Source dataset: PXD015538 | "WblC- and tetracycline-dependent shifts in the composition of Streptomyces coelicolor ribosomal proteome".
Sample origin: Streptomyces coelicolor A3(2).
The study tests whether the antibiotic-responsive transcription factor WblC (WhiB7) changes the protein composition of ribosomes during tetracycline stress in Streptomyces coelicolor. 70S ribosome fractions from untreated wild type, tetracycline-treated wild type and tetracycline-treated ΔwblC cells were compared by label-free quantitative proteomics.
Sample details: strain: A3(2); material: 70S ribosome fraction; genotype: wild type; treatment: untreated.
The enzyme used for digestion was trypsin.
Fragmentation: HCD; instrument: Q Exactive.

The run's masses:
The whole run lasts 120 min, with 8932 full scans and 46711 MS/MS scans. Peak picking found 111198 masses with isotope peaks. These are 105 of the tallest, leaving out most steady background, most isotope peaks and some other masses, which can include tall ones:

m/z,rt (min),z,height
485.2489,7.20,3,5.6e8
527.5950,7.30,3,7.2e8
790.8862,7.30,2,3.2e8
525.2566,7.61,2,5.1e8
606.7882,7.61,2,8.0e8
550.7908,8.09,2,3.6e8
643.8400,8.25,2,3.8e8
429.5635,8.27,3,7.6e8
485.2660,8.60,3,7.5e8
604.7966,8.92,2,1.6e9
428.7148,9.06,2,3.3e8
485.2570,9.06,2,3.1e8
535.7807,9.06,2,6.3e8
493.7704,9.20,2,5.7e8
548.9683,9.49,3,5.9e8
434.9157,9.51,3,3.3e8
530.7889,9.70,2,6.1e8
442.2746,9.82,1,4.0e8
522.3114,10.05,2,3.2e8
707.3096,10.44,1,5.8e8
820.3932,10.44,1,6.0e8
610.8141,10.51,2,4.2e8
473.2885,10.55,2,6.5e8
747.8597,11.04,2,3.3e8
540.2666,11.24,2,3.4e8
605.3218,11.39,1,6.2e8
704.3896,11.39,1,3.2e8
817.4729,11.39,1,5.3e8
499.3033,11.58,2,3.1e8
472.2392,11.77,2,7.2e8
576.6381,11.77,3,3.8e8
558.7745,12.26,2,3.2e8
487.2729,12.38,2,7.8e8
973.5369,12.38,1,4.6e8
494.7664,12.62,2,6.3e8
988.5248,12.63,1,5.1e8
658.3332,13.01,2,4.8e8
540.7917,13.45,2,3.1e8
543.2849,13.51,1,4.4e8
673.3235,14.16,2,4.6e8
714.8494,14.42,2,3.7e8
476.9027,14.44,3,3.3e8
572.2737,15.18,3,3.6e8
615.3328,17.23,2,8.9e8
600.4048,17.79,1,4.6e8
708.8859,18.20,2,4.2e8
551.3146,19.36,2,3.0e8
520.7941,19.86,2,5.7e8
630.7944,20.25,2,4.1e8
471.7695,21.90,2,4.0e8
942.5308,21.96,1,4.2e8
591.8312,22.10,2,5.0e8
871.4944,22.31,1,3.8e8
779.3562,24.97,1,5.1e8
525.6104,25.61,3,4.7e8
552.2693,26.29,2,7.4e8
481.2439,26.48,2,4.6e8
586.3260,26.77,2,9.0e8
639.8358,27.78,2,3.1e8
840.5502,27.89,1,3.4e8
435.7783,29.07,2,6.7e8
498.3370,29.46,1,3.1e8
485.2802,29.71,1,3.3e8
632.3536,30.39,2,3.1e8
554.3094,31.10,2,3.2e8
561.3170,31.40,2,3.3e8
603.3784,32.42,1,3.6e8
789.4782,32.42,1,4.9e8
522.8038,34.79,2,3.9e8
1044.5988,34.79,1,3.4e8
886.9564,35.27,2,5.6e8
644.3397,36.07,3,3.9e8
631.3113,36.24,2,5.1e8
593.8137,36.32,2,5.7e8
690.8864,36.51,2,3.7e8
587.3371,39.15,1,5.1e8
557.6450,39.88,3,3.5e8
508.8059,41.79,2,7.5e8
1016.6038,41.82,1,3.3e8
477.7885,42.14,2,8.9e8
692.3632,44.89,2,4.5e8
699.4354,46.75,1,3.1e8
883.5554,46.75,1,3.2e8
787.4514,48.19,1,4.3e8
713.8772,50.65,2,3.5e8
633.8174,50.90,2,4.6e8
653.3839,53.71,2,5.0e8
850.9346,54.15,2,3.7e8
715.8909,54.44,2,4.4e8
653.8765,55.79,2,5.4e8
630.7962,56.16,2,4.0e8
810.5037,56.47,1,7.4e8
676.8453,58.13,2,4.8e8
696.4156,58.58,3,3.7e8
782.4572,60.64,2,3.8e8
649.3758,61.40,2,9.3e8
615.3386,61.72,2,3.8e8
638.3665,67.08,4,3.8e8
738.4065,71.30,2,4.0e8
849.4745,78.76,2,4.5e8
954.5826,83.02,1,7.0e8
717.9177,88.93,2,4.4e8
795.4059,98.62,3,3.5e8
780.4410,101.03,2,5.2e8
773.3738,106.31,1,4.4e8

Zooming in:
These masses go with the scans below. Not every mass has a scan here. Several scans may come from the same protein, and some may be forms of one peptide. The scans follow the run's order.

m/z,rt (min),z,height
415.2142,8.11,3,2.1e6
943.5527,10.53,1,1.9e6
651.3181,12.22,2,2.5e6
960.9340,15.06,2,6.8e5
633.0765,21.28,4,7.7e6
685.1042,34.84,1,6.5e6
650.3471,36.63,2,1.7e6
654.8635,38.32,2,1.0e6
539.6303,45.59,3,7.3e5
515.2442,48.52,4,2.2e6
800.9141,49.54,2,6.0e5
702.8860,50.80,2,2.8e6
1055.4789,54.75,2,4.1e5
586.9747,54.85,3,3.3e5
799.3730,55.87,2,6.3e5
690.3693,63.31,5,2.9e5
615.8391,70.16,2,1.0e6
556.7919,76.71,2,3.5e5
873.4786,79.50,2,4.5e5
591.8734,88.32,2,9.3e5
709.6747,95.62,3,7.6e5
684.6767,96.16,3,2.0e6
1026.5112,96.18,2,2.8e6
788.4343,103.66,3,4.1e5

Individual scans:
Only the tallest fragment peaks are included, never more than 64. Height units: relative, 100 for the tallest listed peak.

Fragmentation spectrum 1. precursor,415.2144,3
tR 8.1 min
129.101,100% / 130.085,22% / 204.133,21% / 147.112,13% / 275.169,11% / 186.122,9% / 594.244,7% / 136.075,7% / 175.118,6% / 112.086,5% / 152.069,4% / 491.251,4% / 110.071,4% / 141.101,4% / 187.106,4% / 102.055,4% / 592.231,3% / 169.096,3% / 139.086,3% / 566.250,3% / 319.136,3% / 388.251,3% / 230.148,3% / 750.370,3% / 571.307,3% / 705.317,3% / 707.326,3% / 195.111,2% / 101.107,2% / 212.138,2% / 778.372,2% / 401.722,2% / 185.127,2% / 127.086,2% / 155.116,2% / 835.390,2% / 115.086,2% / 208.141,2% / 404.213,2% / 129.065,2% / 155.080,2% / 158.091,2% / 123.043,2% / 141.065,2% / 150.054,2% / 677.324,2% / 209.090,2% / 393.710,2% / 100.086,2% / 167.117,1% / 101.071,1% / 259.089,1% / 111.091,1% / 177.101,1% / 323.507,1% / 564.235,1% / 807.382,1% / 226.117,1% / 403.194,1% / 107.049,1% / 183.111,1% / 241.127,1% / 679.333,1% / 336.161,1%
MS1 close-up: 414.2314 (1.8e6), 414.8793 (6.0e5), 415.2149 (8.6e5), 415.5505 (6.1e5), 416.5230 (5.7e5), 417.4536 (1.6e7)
Peak identities: -
Best match: unknown

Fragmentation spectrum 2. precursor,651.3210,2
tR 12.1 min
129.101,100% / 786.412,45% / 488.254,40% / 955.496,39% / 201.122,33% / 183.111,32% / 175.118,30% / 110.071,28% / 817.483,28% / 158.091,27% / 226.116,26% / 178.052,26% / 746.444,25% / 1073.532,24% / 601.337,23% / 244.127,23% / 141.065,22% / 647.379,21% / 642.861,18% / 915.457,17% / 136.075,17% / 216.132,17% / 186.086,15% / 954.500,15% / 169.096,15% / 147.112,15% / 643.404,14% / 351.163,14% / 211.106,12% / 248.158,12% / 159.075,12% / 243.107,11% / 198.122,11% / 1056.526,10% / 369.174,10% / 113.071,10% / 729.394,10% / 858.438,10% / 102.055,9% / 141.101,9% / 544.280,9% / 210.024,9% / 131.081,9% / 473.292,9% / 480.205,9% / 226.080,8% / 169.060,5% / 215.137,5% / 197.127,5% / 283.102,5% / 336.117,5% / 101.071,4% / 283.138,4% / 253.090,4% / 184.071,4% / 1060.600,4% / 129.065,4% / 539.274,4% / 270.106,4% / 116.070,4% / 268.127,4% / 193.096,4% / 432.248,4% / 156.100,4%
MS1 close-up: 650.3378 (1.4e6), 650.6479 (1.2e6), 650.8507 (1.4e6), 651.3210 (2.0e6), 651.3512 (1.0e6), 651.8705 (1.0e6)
Peak identities:
  101.071 Q immonium
  102.055 a1
  158.091 y1-NH3
  175.118 y1
  201.122 a2
  211.106 b2-H2O
  243.107 int GGQ
  268.127 b3-H2O
  369.174 b4-H2O
  488.254 y5
  601.337 y6
  729.394 y7
  786.412 y8
  915.457 y9
  1073.532 y11
Best match: EVGTEGQLGGQAR 0.99
Source protein: Circadian input-output histidine kinase CikA (SCO5748, O86808)

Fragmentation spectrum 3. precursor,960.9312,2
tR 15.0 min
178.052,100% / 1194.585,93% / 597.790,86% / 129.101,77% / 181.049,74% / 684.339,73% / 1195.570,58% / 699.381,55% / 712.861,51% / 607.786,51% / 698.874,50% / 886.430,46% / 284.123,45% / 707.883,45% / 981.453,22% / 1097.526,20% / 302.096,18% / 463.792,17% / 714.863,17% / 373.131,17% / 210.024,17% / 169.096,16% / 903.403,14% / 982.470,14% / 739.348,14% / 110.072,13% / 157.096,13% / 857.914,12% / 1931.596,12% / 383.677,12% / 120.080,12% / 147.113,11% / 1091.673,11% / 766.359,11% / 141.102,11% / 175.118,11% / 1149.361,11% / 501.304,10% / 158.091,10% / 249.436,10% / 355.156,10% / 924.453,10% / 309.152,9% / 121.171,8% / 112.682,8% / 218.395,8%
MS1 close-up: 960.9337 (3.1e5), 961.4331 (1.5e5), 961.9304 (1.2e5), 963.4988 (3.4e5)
Peak identities:
  158.091 y1-NH3
  175.118 y1
  284.123 int PAD
  302.096 b3
  309.152 int PPN
  355.156 int PEQ
  373.131 b4
  597.790 y11²⁺
  739.348 y14²⁺
  766.359 y15-NH3²⁺
  886.430 y8
  982.470 y9-H2O
  1097.526 y10
  1194.585 y11
Best match: ADDAAPADPPNPEQSAAQR 0.90
Source protein: Sec-independent protein translocase protein TatA (tatA, Q9RJ68)

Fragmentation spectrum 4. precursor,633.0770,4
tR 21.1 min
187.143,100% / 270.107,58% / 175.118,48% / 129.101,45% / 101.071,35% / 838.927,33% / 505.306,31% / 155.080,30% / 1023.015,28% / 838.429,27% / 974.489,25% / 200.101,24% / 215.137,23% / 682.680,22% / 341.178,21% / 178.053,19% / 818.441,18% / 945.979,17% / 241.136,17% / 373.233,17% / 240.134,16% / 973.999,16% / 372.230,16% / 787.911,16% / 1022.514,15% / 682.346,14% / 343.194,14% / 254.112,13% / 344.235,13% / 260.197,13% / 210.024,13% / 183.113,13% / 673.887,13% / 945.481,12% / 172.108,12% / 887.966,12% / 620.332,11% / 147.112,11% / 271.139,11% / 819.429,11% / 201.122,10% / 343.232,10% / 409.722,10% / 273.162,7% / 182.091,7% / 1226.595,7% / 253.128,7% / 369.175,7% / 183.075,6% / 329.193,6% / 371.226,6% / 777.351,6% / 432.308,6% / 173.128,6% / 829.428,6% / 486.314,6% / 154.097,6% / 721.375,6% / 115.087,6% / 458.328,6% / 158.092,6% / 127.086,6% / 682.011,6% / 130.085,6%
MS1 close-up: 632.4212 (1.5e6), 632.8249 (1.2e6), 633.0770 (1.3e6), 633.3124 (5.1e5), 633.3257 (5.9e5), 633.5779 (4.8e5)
Peak identities:
  101.071 Q immonium
  158.092 y1-NH3
  175.118 y1
  187.143 a2
  215.137 b2
  240.134 int AAP
  241.136 y6³⁺
  270.107 int PGD
  271.139 int QAA
  343.194 b3
  369.175 int PGDV
  409.722 y7²⁺
  505.306 y4
  620.332 y5
  682.011 y19³⁺
  682.346 b14-H2O²⁺
  721.375 y6
  787.911 y14²⁺
  818.441 y7
  829.428 y15-H2O²⁺
  838.429 y15²⁺
  838.927 y15²⁺ M+1
  887.966 y16²⁺
  945.481 y17²⁺
  945.979 b19-H2O²⁺
  973.999 y18²⁺
  1022.514 y19²⁺
  1023.015 y19²⁺ M+1
Best match: TIQAAPGDVTSSRPVTEPTDTTKR with an M+1 precursor 0.99
Source protein: Sec-independent protein translocase protein TatA (tatA, Q9RJ68)

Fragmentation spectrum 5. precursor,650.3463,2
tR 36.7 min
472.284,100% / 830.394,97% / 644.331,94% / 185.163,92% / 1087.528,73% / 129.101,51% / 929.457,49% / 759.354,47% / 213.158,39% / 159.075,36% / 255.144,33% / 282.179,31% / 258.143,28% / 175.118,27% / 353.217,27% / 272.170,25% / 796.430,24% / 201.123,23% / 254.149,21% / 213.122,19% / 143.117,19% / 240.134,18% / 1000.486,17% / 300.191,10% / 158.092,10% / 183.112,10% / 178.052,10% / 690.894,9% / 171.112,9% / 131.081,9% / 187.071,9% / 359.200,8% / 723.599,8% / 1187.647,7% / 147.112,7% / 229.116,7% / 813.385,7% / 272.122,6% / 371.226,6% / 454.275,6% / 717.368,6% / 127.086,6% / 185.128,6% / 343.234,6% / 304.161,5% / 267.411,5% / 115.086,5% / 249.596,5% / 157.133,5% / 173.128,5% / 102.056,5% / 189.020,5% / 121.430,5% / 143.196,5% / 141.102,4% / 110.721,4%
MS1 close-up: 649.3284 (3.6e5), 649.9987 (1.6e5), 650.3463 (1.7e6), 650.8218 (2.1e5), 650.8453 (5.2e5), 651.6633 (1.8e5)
Peak identities:
  131.081 int SA-CO
  143.117 int AV-CO
  158.092 y1-NH3
  159.075 int SA
  171.112 int AV
  173.128 int LS-CO
  175.118 y1
  183.112 int LS-H2O
  185.163 a2
  187.071 int AD
  201.123 int LS
  213.158 b2
  229.116 int DL
  240.134 int SAV-H2O
  255.144 y2-NH3
  258.143 int SAV
  272.170 y2
  282.179 b3-H2O
  300.191 b3
  343.234 a4
  353.217 b4-H2O
  359.200 y3
  371.226 b4
  454.275 y4-H2O
  472.284 y4
  644.331 y6
  759.354 y7
  830.394 y8
  929.457 y9
  1000.486 y10
  1087.528 y11
Best match: VLSAVADGDLSPR 0.99
Source protein: Circadian input-output histidine kinase CikA (SCO5748, O86808)

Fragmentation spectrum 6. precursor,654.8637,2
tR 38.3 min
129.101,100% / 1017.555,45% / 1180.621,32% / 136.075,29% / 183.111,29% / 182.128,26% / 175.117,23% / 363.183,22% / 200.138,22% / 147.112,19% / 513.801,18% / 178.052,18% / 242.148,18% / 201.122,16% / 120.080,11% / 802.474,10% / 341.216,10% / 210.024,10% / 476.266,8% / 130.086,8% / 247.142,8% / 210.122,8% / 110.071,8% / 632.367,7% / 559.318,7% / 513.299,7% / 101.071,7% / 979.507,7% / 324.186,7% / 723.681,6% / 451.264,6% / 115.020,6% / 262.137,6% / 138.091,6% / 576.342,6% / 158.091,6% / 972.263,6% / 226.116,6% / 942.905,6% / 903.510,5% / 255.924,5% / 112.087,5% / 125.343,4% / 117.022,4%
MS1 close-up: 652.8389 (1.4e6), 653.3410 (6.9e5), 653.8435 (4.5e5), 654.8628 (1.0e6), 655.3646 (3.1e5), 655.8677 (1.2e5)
Peak identities:
  112.087 R-NH3 immonium
  136.075 Y immonium
  158.091 y1-NH3
  175.117 y1
  341.216 int GLGL
  632.367 y6
  802.474 y8
  903.510 y9
  1017.555 y11
  1180.621 y12
Best match: KYGGTGLGLSISR 0.99
Source protein: Circadian input-output histidine kinase CikA (SCO5748, O86808)

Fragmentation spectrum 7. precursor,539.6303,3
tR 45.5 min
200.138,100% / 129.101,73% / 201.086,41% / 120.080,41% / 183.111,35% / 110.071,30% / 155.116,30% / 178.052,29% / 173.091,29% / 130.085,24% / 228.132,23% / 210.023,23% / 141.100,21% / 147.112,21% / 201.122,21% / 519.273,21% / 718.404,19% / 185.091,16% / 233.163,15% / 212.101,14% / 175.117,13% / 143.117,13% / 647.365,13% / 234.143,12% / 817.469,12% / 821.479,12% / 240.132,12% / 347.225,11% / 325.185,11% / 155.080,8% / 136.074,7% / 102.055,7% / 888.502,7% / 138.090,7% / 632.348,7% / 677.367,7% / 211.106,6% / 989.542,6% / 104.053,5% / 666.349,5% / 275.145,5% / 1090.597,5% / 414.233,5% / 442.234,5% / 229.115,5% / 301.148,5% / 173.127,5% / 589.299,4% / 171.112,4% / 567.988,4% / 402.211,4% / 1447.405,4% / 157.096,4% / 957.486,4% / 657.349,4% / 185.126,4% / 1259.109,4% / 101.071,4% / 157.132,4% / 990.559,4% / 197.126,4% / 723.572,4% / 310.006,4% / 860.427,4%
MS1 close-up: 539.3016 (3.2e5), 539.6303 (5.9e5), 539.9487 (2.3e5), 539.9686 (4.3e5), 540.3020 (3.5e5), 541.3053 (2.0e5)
Peak identities:
  102.055 E immonium
  129.101 y1-H2O
  130.085 y1-NH3
  147.112 y1
  200.138 a2
  211.106 b2-NH3
  228.132 b2
  234.143 y2
  301.148 int KGD
  347.225 y3
  414.233 int KGDL
  519.273 y5
  647.365 y6
  718.404 y7
  817.469 y8
  888.502 y9
  1090.597 y11
Best match: NIAEVTTAVAKGDLSK 0.99
Source protein: Circadian input-output histidine kinase CikA (SCO5748, O86808)

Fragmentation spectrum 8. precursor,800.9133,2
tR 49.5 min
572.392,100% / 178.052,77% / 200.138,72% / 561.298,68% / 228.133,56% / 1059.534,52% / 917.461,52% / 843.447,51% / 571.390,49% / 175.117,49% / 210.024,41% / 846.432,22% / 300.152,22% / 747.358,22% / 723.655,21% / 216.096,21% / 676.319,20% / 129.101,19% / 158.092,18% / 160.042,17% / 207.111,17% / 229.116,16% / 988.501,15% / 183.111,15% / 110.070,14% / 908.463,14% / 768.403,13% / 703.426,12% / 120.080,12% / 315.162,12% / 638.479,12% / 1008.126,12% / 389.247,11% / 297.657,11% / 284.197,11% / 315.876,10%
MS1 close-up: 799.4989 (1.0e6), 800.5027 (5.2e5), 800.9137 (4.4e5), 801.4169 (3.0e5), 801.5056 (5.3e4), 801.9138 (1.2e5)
Peak identities:
  158.092 y1-NH3
  175.117 y1
  200.138 a2
  216.096 int SQ
  228.133 b2
  229.116 int DL
  315.162 b3
  389.247 y3
  561.298 y5
  676.319 y6
  747.358 y7
  846.432 y8
  917.461 y9
  988.501 y10
  1059.534 y11
Best match: NISQVAAAVAN[Deamidated]GDLTR 0.99
Source protein: Circadian input-output histidine kinase CikA (SCO5748, O86808)

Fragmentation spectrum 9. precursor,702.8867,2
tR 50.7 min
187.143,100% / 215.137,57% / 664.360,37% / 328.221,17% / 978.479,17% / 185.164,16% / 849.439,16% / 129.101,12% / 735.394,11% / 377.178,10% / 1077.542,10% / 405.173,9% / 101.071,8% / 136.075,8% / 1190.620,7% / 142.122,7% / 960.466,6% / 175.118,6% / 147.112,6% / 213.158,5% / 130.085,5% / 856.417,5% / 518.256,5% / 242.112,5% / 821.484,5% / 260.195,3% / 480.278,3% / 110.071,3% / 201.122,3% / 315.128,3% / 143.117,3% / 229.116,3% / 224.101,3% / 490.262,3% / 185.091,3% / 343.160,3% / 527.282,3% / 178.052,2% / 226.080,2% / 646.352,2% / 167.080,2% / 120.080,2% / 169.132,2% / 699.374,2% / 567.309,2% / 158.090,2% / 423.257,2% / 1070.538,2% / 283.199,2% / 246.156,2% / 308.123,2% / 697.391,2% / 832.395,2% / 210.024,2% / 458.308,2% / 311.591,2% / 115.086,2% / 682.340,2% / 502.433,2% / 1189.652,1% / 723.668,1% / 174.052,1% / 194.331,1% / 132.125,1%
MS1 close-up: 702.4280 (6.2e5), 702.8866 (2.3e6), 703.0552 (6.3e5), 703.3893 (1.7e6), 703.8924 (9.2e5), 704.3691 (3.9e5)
Peak identities:
  129.101 y1-H2O
  130.085 y1-NH3
  136.075 Y immonium
  147.112 y1
  167.080 int PS-H2O
  185.091 int PS
  185.164 int LV-CO
  187.143 a2
  201.122 int VE-CO
  213.158 int LV
  215.137 b2
  224.101 int PSG-H2O
  229.116 int VE
  242.112 int PSG
  260.195 y2
  308.123 int SGY
  315.128 int ENA
  328.221 b3
  343.160 int VEN
  405.173 int PSGY
  423.257 y3
  480.278 y4
  518.256 int PSGYL
  567.309 y5
  646.352 y6-H2O
  664.360 y6
  735.394 y7
  849.439 y8
  960.466 y9-H2O
  978.479 y9
  1077.542 y10
Best match: TILVENAPSGYLK 0.99
Source protein: Circadian input-output histidine kinase CikA (SCO5748, O86808)

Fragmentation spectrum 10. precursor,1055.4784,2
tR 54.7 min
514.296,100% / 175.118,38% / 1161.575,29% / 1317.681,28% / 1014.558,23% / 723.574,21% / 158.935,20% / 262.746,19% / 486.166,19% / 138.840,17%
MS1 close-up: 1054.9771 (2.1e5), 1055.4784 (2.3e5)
Peak identities:
  175.118 y1
  514.296 y4
  1161.575 y10
  1317.681 y12
Best match: ASETC[Carbamidomethyl]NEGVFSANVEPLER with an M+1 precursor 0.60
Source protein: Secreted protein (SCO5728, O86647), if the peptide is right

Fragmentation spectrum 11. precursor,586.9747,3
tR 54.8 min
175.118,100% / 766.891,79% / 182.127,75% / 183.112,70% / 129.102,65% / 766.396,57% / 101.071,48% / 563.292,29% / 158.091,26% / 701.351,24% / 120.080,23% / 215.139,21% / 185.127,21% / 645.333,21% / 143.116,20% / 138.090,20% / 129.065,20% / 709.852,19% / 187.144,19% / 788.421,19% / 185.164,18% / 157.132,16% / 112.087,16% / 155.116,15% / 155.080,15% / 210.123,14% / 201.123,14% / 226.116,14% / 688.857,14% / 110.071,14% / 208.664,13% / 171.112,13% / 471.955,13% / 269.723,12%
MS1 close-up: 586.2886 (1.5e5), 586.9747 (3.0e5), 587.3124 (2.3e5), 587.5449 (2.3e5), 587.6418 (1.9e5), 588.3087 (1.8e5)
Peak identities:
  101.071 a1
  112.087 R-NH3 immonium
  158.091 y1-NH3
  175.118 y1
  210.123 b2-H2O
  563.292 y5
  645.333 y11²⁺
  709.852 y12²⁺
  766.396 y13²⁺
  766.891 y13²⁺ M+1
Best match: QVLEERAEQLAVSMR 0.90
Source protein: Circadian input-output histidine kinase CikA (SCO5748, O86808)

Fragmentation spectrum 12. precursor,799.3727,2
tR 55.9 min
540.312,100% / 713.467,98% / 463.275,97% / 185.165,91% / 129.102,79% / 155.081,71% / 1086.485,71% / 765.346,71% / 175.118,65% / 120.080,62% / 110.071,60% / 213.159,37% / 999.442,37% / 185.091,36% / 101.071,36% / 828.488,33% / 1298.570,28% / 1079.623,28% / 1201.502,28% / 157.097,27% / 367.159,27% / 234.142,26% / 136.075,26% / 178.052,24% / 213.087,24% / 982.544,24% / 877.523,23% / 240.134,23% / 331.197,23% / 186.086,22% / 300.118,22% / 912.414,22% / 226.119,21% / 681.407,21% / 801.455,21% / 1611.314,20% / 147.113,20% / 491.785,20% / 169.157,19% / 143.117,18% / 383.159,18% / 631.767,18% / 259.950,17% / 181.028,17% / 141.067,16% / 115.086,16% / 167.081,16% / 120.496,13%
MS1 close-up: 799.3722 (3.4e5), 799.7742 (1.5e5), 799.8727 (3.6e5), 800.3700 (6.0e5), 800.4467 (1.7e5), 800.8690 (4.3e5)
Peak identities:
  120.080 F immonium
  175.118 y1
  185.165 a2
  213.159 b2
  300.118 int SPD
  765.346 y6
  912.414 y7
  999.442 y8
  1086.485 y9
  1201.502 y10
  1298.570 y11
Best match: LVSPDSSFTSEWSR 0.99
Source protein: Secreted protein (SCO5728, O86647)

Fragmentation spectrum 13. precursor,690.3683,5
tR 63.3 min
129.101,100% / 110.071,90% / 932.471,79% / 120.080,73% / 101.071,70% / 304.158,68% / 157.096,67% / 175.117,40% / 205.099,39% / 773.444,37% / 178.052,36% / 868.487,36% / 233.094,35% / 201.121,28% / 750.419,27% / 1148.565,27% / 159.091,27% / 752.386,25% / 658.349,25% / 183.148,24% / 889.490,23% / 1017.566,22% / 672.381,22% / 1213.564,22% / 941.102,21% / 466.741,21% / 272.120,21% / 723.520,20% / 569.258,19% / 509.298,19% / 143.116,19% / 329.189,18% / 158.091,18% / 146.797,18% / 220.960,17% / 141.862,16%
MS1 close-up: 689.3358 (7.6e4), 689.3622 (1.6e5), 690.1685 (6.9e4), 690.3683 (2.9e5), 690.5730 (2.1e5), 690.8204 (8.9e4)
Peak identities: -
Best match: unidentified

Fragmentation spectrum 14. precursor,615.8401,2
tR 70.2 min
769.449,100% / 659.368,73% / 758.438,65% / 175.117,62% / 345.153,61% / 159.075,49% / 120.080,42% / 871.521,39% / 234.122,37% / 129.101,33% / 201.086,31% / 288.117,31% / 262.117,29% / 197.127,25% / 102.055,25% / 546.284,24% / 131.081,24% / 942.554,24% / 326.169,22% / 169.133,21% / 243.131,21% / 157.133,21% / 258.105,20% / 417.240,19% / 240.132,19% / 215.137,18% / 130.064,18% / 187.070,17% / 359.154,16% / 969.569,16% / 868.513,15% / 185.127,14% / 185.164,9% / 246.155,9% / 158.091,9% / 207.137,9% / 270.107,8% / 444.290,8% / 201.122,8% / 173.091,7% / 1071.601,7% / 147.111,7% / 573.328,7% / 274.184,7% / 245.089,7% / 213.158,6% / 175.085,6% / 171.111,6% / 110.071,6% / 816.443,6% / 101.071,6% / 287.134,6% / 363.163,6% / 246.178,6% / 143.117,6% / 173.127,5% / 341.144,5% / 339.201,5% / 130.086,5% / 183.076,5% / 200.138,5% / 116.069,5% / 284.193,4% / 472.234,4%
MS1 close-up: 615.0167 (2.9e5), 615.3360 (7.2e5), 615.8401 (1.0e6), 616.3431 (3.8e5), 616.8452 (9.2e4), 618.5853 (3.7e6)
Peak identities:
  102.055 E immonium
  131.081 a2
  158.091 y1-NH3
  159.075 b2
  175.117 y1
  258.105 int GEA
  270.107 b3-H2O
  284.193 int ALV
  287.134 y2-NH3
  288.117 b3
  341.144 b4-H2O
  359.154 b4
  417.240 y3
  472.234 b5
  546.284 y4
  659.368 y5
  758.438 y6
  871.521 y7
  942.554 y8
  1071.601 y9
Best match: TGEALVIELER with an M+1 precursor 0.90
Source protein: Small ribosomal subunit protein uS4 (rpsD, Q9KXP5)

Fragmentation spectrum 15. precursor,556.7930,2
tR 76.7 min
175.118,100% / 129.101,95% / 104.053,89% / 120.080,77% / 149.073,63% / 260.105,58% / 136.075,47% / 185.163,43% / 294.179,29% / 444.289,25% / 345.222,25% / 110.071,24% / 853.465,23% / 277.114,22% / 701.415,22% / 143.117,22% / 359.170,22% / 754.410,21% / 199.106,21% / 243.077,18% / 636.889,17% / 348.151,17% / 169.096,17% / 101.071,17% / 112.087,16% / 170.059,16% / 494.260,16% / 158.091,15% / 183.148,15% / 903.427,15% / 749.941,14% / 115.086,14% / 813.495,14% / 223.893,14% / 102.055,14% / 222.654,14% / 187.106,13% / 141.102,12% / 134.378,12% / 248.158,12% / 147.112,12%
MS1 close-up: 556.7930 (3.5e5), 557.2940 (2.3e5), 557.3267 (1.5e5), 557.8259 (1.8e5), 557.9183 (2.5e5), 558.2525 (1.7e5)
Peak identities:
  101.071 Q immonium
  102.055 E immonium
  104.053 M immonium
  120.080 F immonium
  129.101 y1-H2O
  147.112 y1
  243.077 b2-NH3
  260.105 b2
  294.179 y2
  348.151 int FEA
  359.170 b3
  494.260 y4
  754.410 y6
  853.465 y7
Best match: MQVIFEAFK 0.80
Source protein: Circadian input-output histidine kinase CikA (SCO5748, O86808), if the peptide is right

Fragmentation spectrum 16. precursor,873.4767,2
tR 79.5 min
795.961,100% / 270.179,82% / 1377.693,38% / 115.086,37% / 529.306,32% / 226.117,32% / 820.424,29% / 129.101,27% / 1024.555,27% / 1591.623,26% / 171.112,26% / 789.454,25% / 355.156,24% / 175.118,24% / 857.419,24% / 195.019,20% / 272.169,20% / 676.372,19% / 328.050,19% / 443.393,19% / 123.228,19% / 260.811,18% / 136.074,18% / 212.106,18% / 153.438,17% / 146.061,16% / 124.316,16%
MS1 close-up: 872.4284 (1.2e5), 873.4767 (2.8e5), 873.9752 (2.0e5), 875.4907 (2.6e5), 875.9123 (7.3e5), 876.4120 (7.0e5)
Peak identities:
  136.074 Y immonium
  171.112 b2
  175.118 y1
  270.179 b3
  355.156 int PQE
  529.306 y5
  676.372 y6
  789.454 y7
  1377.693 y12
Best match: LGVVPQEAYLFPGTVR 0.90
Source protein: ABC transporter protein, ATP-binding component (SCO2763, Q9RDG5)

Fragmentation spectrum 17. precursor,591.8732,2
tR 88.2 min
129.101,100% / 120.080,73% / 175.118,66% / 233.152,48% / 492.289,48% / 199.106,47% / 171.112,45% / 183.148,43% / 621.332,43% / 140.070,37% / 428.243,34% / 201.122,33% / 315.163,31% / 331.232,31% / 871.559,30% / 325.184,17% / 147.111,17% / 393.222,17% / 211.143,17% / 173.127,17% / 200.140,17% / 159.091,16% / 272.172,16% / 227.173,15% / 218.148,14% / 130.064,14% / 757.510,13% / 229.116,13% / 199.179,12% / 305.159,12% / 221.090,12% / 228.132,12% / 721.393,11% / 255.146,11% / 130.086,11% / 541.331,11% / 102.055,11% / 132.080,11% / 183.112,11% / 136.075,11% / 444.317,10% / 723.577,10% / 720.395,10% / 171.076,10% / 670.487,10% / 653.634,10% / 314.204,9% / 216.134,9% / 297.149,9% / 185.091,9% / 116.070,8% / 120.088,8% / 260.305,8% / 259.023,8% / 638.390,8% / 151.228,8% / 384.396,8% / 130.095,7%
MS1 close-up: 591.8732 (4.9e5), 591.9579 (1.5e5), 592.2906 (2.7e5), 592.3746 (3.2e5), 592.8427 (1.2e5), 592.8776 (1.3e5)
Peak identities:
  129.101 y1-H2O
  130.086 y1-NH3
  147.111 y1
  171.112 a2
  199.106 b2
  200.140 y2-H2O
  201.122 y2-NH3
  218.148 y2
  314.204 y3-NH3
  315.163 int LNS
  325.184 int PLN
  331.232 y3
  444.317 y4
  670.487 y6
  757.510 y7
  871.559 y8
Best match: TPLNSLLILAK 0.99
Source protein: Circadian input-output histidine kinase CikA (SCO5748, O86808)

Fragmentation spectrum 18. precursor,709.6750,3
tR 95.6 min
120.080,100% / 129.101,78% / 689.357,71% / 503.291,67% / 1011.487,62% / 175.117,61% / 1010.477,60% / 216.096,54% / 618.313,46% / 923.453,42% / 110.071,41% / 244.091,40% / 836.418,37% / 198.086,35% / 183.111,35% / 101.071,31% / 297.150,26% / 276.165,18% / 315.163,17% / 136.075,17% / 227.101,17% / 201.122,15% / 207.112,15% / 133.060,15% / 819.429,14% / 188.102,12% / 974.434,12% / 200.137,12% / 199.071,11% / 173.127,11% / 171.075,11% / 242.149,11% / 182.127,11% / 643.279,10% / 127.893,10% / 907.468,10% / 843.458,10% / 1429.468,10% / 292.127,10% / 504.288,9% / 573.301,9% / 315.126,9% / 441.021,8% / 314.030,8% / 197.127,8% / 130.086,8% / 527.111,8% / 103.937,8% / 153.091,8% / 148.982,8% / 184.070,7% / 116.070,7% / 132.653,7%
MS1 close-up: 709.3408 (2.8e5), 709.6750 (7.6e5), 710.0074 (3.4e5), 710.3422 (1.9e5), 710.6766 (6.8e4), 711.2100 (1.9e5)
Peak identities:
  101.071 Q immonium
  120.080 F immonium
  173.127 int TV-CO
  175.117 y1
  183.111 int TV-H2O
  188.102 a2
  198.086 b2-H2O
  199.071 b2-NH3
  201.122 int TV
  216.096 b2
  242.149 int QL
  244.091 int DQ
  276.165 y2
  297.150 b3-H2O
  315.126 int ADQ
  315.163 b3
  503.291 y4
  618.313 y5
  643.279 b6-H2O
  689.357 y6
  836.418 y7
  923.453 y8
  1010.477 y9
  1011.487 y9 M+1
Best match: NTVNTMVDQLSSFADQVTR with an M+1 precursor 0.99
Source protein: Circadian input-output histidine kinase CikA (SCO5748, O86808)

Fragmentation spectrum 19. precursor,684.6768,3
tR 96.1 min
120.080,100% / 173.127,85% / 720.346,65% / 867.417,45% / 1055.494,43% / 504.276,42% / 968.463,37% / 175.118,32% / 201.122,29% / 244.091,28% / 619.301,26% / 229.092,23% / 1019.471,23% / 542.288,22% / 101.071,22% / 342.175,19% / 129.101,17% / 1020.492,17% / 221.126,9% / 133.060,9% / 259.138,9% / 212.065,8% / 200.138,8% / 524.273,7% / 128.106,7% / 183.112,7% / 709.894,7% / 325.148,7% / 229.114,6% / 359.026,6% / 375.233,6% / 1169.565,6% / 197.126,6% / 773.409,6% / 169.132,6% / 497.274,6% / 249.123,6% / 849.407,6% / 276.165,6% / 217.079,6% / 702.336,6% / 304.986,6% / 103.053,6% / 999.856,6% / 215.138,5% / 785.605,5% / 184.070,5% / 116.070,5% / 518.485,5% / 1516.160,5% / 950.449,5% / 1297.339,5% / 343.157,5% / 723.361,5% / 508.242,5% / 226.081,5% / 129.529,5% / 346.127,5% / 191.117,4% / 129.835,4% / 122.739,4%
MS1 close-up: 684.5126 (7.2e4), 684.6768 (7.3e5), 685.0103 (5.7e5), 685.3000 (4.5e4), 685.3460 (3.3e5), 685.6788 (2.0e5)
Peak identities:
  101.071 Q immonium
  120.080 F immonium
  173.127 a2
  175.118 y1
  183.112 b2-H2O
  201.122 b2
  217.079 int TD
  221.126 int TF-CO
  229.092 int NN
  229.114 int EV
  244.091 int DQ
  249.123 int TF
  259.138 y2-NH3
  276.165 y2
  342.175 int NNL
  343.157 int VDQ
  375.233 y3
  504.276 y4
  542.288 b5
  619.301 y5
  702.336 y6-H2O
  720.346 y6
  849.407 y7-H2O
  867.417 y7
  950.449 y8-H2O
  968.463 y8
  1055.494 y9
Best match: TVNNLVDQLSTFTDEVTR 0.99
Source protein: Circadian input-output histidine kinase CikA (SCO5748, O86808)

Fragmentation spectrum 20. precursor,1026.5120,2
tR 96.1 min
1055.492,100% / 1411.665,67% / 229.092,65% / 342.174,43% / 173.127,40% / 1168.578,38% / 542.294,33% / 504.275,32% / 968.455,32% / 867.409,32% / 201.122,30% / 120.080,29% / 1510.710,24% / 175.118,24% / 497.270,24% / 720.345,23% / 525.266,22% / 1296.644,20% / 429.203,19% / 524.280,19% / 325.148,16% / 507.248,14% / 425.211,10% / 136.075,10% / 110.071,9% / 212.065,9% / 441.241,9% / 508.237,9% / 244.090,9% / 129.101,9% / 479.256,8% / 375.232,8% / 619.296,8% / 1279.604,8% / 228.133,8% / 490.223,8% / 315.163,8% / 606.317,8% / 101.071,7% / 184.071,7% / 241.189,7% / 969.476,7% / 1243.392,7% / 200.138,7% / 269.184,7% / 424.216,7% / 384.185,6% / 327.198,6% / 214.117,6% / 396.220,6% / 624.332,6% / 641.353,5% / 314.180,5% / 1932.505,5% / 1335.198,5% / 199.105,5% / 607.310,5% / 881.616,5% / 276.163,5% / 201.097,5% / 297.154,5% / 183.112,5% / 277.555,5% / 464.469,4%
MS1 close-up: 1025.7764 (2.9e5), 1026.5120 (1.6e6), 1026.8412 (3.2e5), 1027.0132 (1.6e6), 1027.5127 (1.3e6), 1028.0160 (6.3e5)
Same neutral mass as scan 19, at another charge and at about the same time. Shared peaks include that scan's y2, y3, y4, y5, y6, y7, y8 and y9.
Peak identities:
  101.071 Q immonium
  120.080 F immonium
  173.127 a2
  175.118 y1
  183.112 b2-H2O
  200.138 int NL-CO
  201.097 int NN-CO
  201.122 b2
  214.117 int VN
  228.133 int NL
  229.092 int NN
  244.090 int DQ
  276.163 y2
  297.154 b3-H2O
  315.163 b3
  327.198 int NLV
  342.174 int NNL
  375.232 y3
  429.203 b4
  441.241 int VNNL
  504.275 y4
  524.280 b5-H2O
  525.266 b5-NH3
  542.294 b5
  619.296 y5
  624.332 b6-NH3
  641.353 b6
  720.345 y6
  867.409 y7
  968.455 y8
  1055.492 y9
  1168.578 y10
  1279.604 y11-NH3
  1296.644 y11
  1411.665 y12
  1510.710 y13
Best match: TVNNLVDQLSTFTDEVTR 0.99
Source protein: Circadian input-output histidine kinase CikA (SCO5748, O86808)

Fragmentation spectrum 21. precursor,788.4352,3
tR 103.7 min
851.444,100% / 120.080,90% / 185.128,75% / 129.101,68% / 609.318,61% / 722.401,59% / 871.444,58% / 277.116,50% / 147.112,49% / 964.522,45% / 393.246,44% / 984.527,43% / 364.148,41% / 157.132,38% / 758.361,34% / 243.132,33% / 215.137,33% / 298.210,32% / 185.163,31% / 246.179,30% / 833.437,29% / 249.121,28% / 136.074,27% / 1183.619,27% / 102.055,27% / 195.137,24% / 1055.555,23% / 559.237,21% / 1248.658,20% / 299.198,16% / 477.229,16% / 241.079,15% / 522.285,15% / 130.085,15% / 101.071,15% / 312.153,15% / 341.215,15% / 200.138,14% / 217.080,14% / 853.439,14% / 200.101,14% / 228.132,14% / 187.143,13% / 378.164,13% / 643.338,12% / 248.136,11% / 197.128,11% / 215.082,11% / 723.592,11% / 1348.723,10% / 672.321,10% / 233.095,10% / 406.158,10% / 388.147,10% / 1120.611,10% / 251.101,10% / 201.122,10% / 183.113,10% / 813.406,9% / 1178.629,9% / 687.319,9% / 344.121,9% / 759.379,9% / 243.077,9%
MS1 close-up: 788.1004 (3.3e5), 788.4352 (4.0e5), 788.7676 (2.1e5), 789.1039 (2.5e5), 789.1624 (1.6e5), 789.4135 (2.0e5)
Peak identities:
  101.071 Q immonium
  102.055 E immonium
  120.080 F immonium
  129.101 y1-H2O
  130.085 y1-NH3
  136.074 Y immonium
  147.112 y1
  157.132 a2
  185.128 b2
  298.210 b3
  341.215 int LVQ
  378.164 int VDY
  477.229 int VDYV
  813.406 y14²⁺
  1248.658 y11
Best match: IALVQLVDYVEATFRPLSAEK with an M+1 precursor 0.65
Source protein: Circadian input-output histidine kinase CikA (SCO5748, O86808), if the peptide is right

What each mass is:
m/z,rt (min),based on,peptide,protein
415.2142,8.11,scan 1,unknown,-
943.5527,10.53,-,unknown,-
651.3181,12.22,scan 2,EVGTEGQLGGQAR,Circadian input-output histidine kinase CikA (O86808)
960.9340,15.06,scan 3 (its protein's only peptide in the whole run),ADDAAPADPPNPEQSAAQR,tatA (rests on one peptide)
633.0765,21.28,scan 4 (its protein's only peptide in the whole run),TIQAAPGDVTSSRPVTEPTDTTKR with an M+1 precursor,tatA (rests on one peptide)
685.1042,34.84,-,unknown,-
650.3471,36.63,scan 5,VLSAVADGDLSPR,Circadian input-output histidine kinase CikA (O86808)
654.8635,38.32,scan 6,KYGGTGLGLSISR,Circadian input-output histidine kinase CikA (O86808)
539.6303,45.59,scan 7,NIAEVTTAVAKGDLSK,Circadian input-output histidine kinase CikA (O86808)
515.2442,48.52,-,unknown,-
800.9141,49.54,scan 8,NISQVAAAVAN[Deamidated]GDLTR,Circadian input-output histidine kinase CikA (O86808)
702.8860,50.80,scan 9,TILVENAPSGYLK,Circadian input-output histidine kinase CikA (O86808)
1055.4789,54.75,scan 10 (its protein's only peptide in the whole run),ASETC[Carbamidomethyl]NEGVFSANVEPLER with an M+1 precursor (uncertain),"Secreted protein (O86647), if the peptide is right (rests on one peptide)"
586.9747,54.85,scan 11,QVLEERAEQLAVSMR,Circadian input-output histidine kinase CikA (O86808)
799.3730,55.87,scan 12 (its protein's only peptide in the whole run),LVSPDSSFTSEWSR,Secreted protein (O86647) (rests on one peptide)
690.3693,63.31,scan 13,unknown,-
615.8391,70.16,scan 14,TGEALVIELER with an M+1 precursor,rpsD
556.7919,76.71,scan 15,MQVIFEAFK (uncertain),"Circadian input-output histidine kinase CikA (O86808), if the peptide is right"
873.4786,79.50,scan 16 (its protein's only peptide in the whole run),LGVVPQEAYLFPGTVR,"ABC transporter protein, ATP-binding component (Q9RDG5) (rests on one peptide)"
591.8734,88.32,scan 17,TPLNSLLILAK,Circadian input-output histidine kinase CikA (O86808)
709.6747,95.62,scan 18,NTVNTMVDQLSSFADQVTR with an M+1 precursor,Circadian input-output histidine kinase CikA (O86808)
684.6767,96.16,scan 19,TVNNLVDQLSTFTDEVTR,Circadian input-output histidine kinase CikA (O86808)
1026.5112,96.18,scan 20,TVNNLVDQLSTFTDEVTR,Circadian input-output histidine kinase CikA (O86808)
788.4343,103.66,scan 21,IALVQLVDYVEATFRPLSAEK with an M+1 precursor (uncertain),"Circadian input-output histidine kinase CikA (O86808), if the peptide is right"

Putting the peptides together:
- Scans 2, 5, 6, 7, 8, 9, 11, 17, 18, 19 and 20: 10 peptides of Circadian input-output histidine kinase CikA (SCO5748, O86808). These scans cover residues 141-153, 178-195, 545-563, 791-806, 883-898, 1027-1039, 1213-1225, 1350-1364, 1379-1389 and 1571-1583 of its 1829 residues. Scans 15 and 21 may belong here too.
- Scans 3 and 4: 2 peptides of Sec-independent protein translocase protein TatA (tatA, Q9RJ68). These scans cover residues 53-95 of its 95 residues.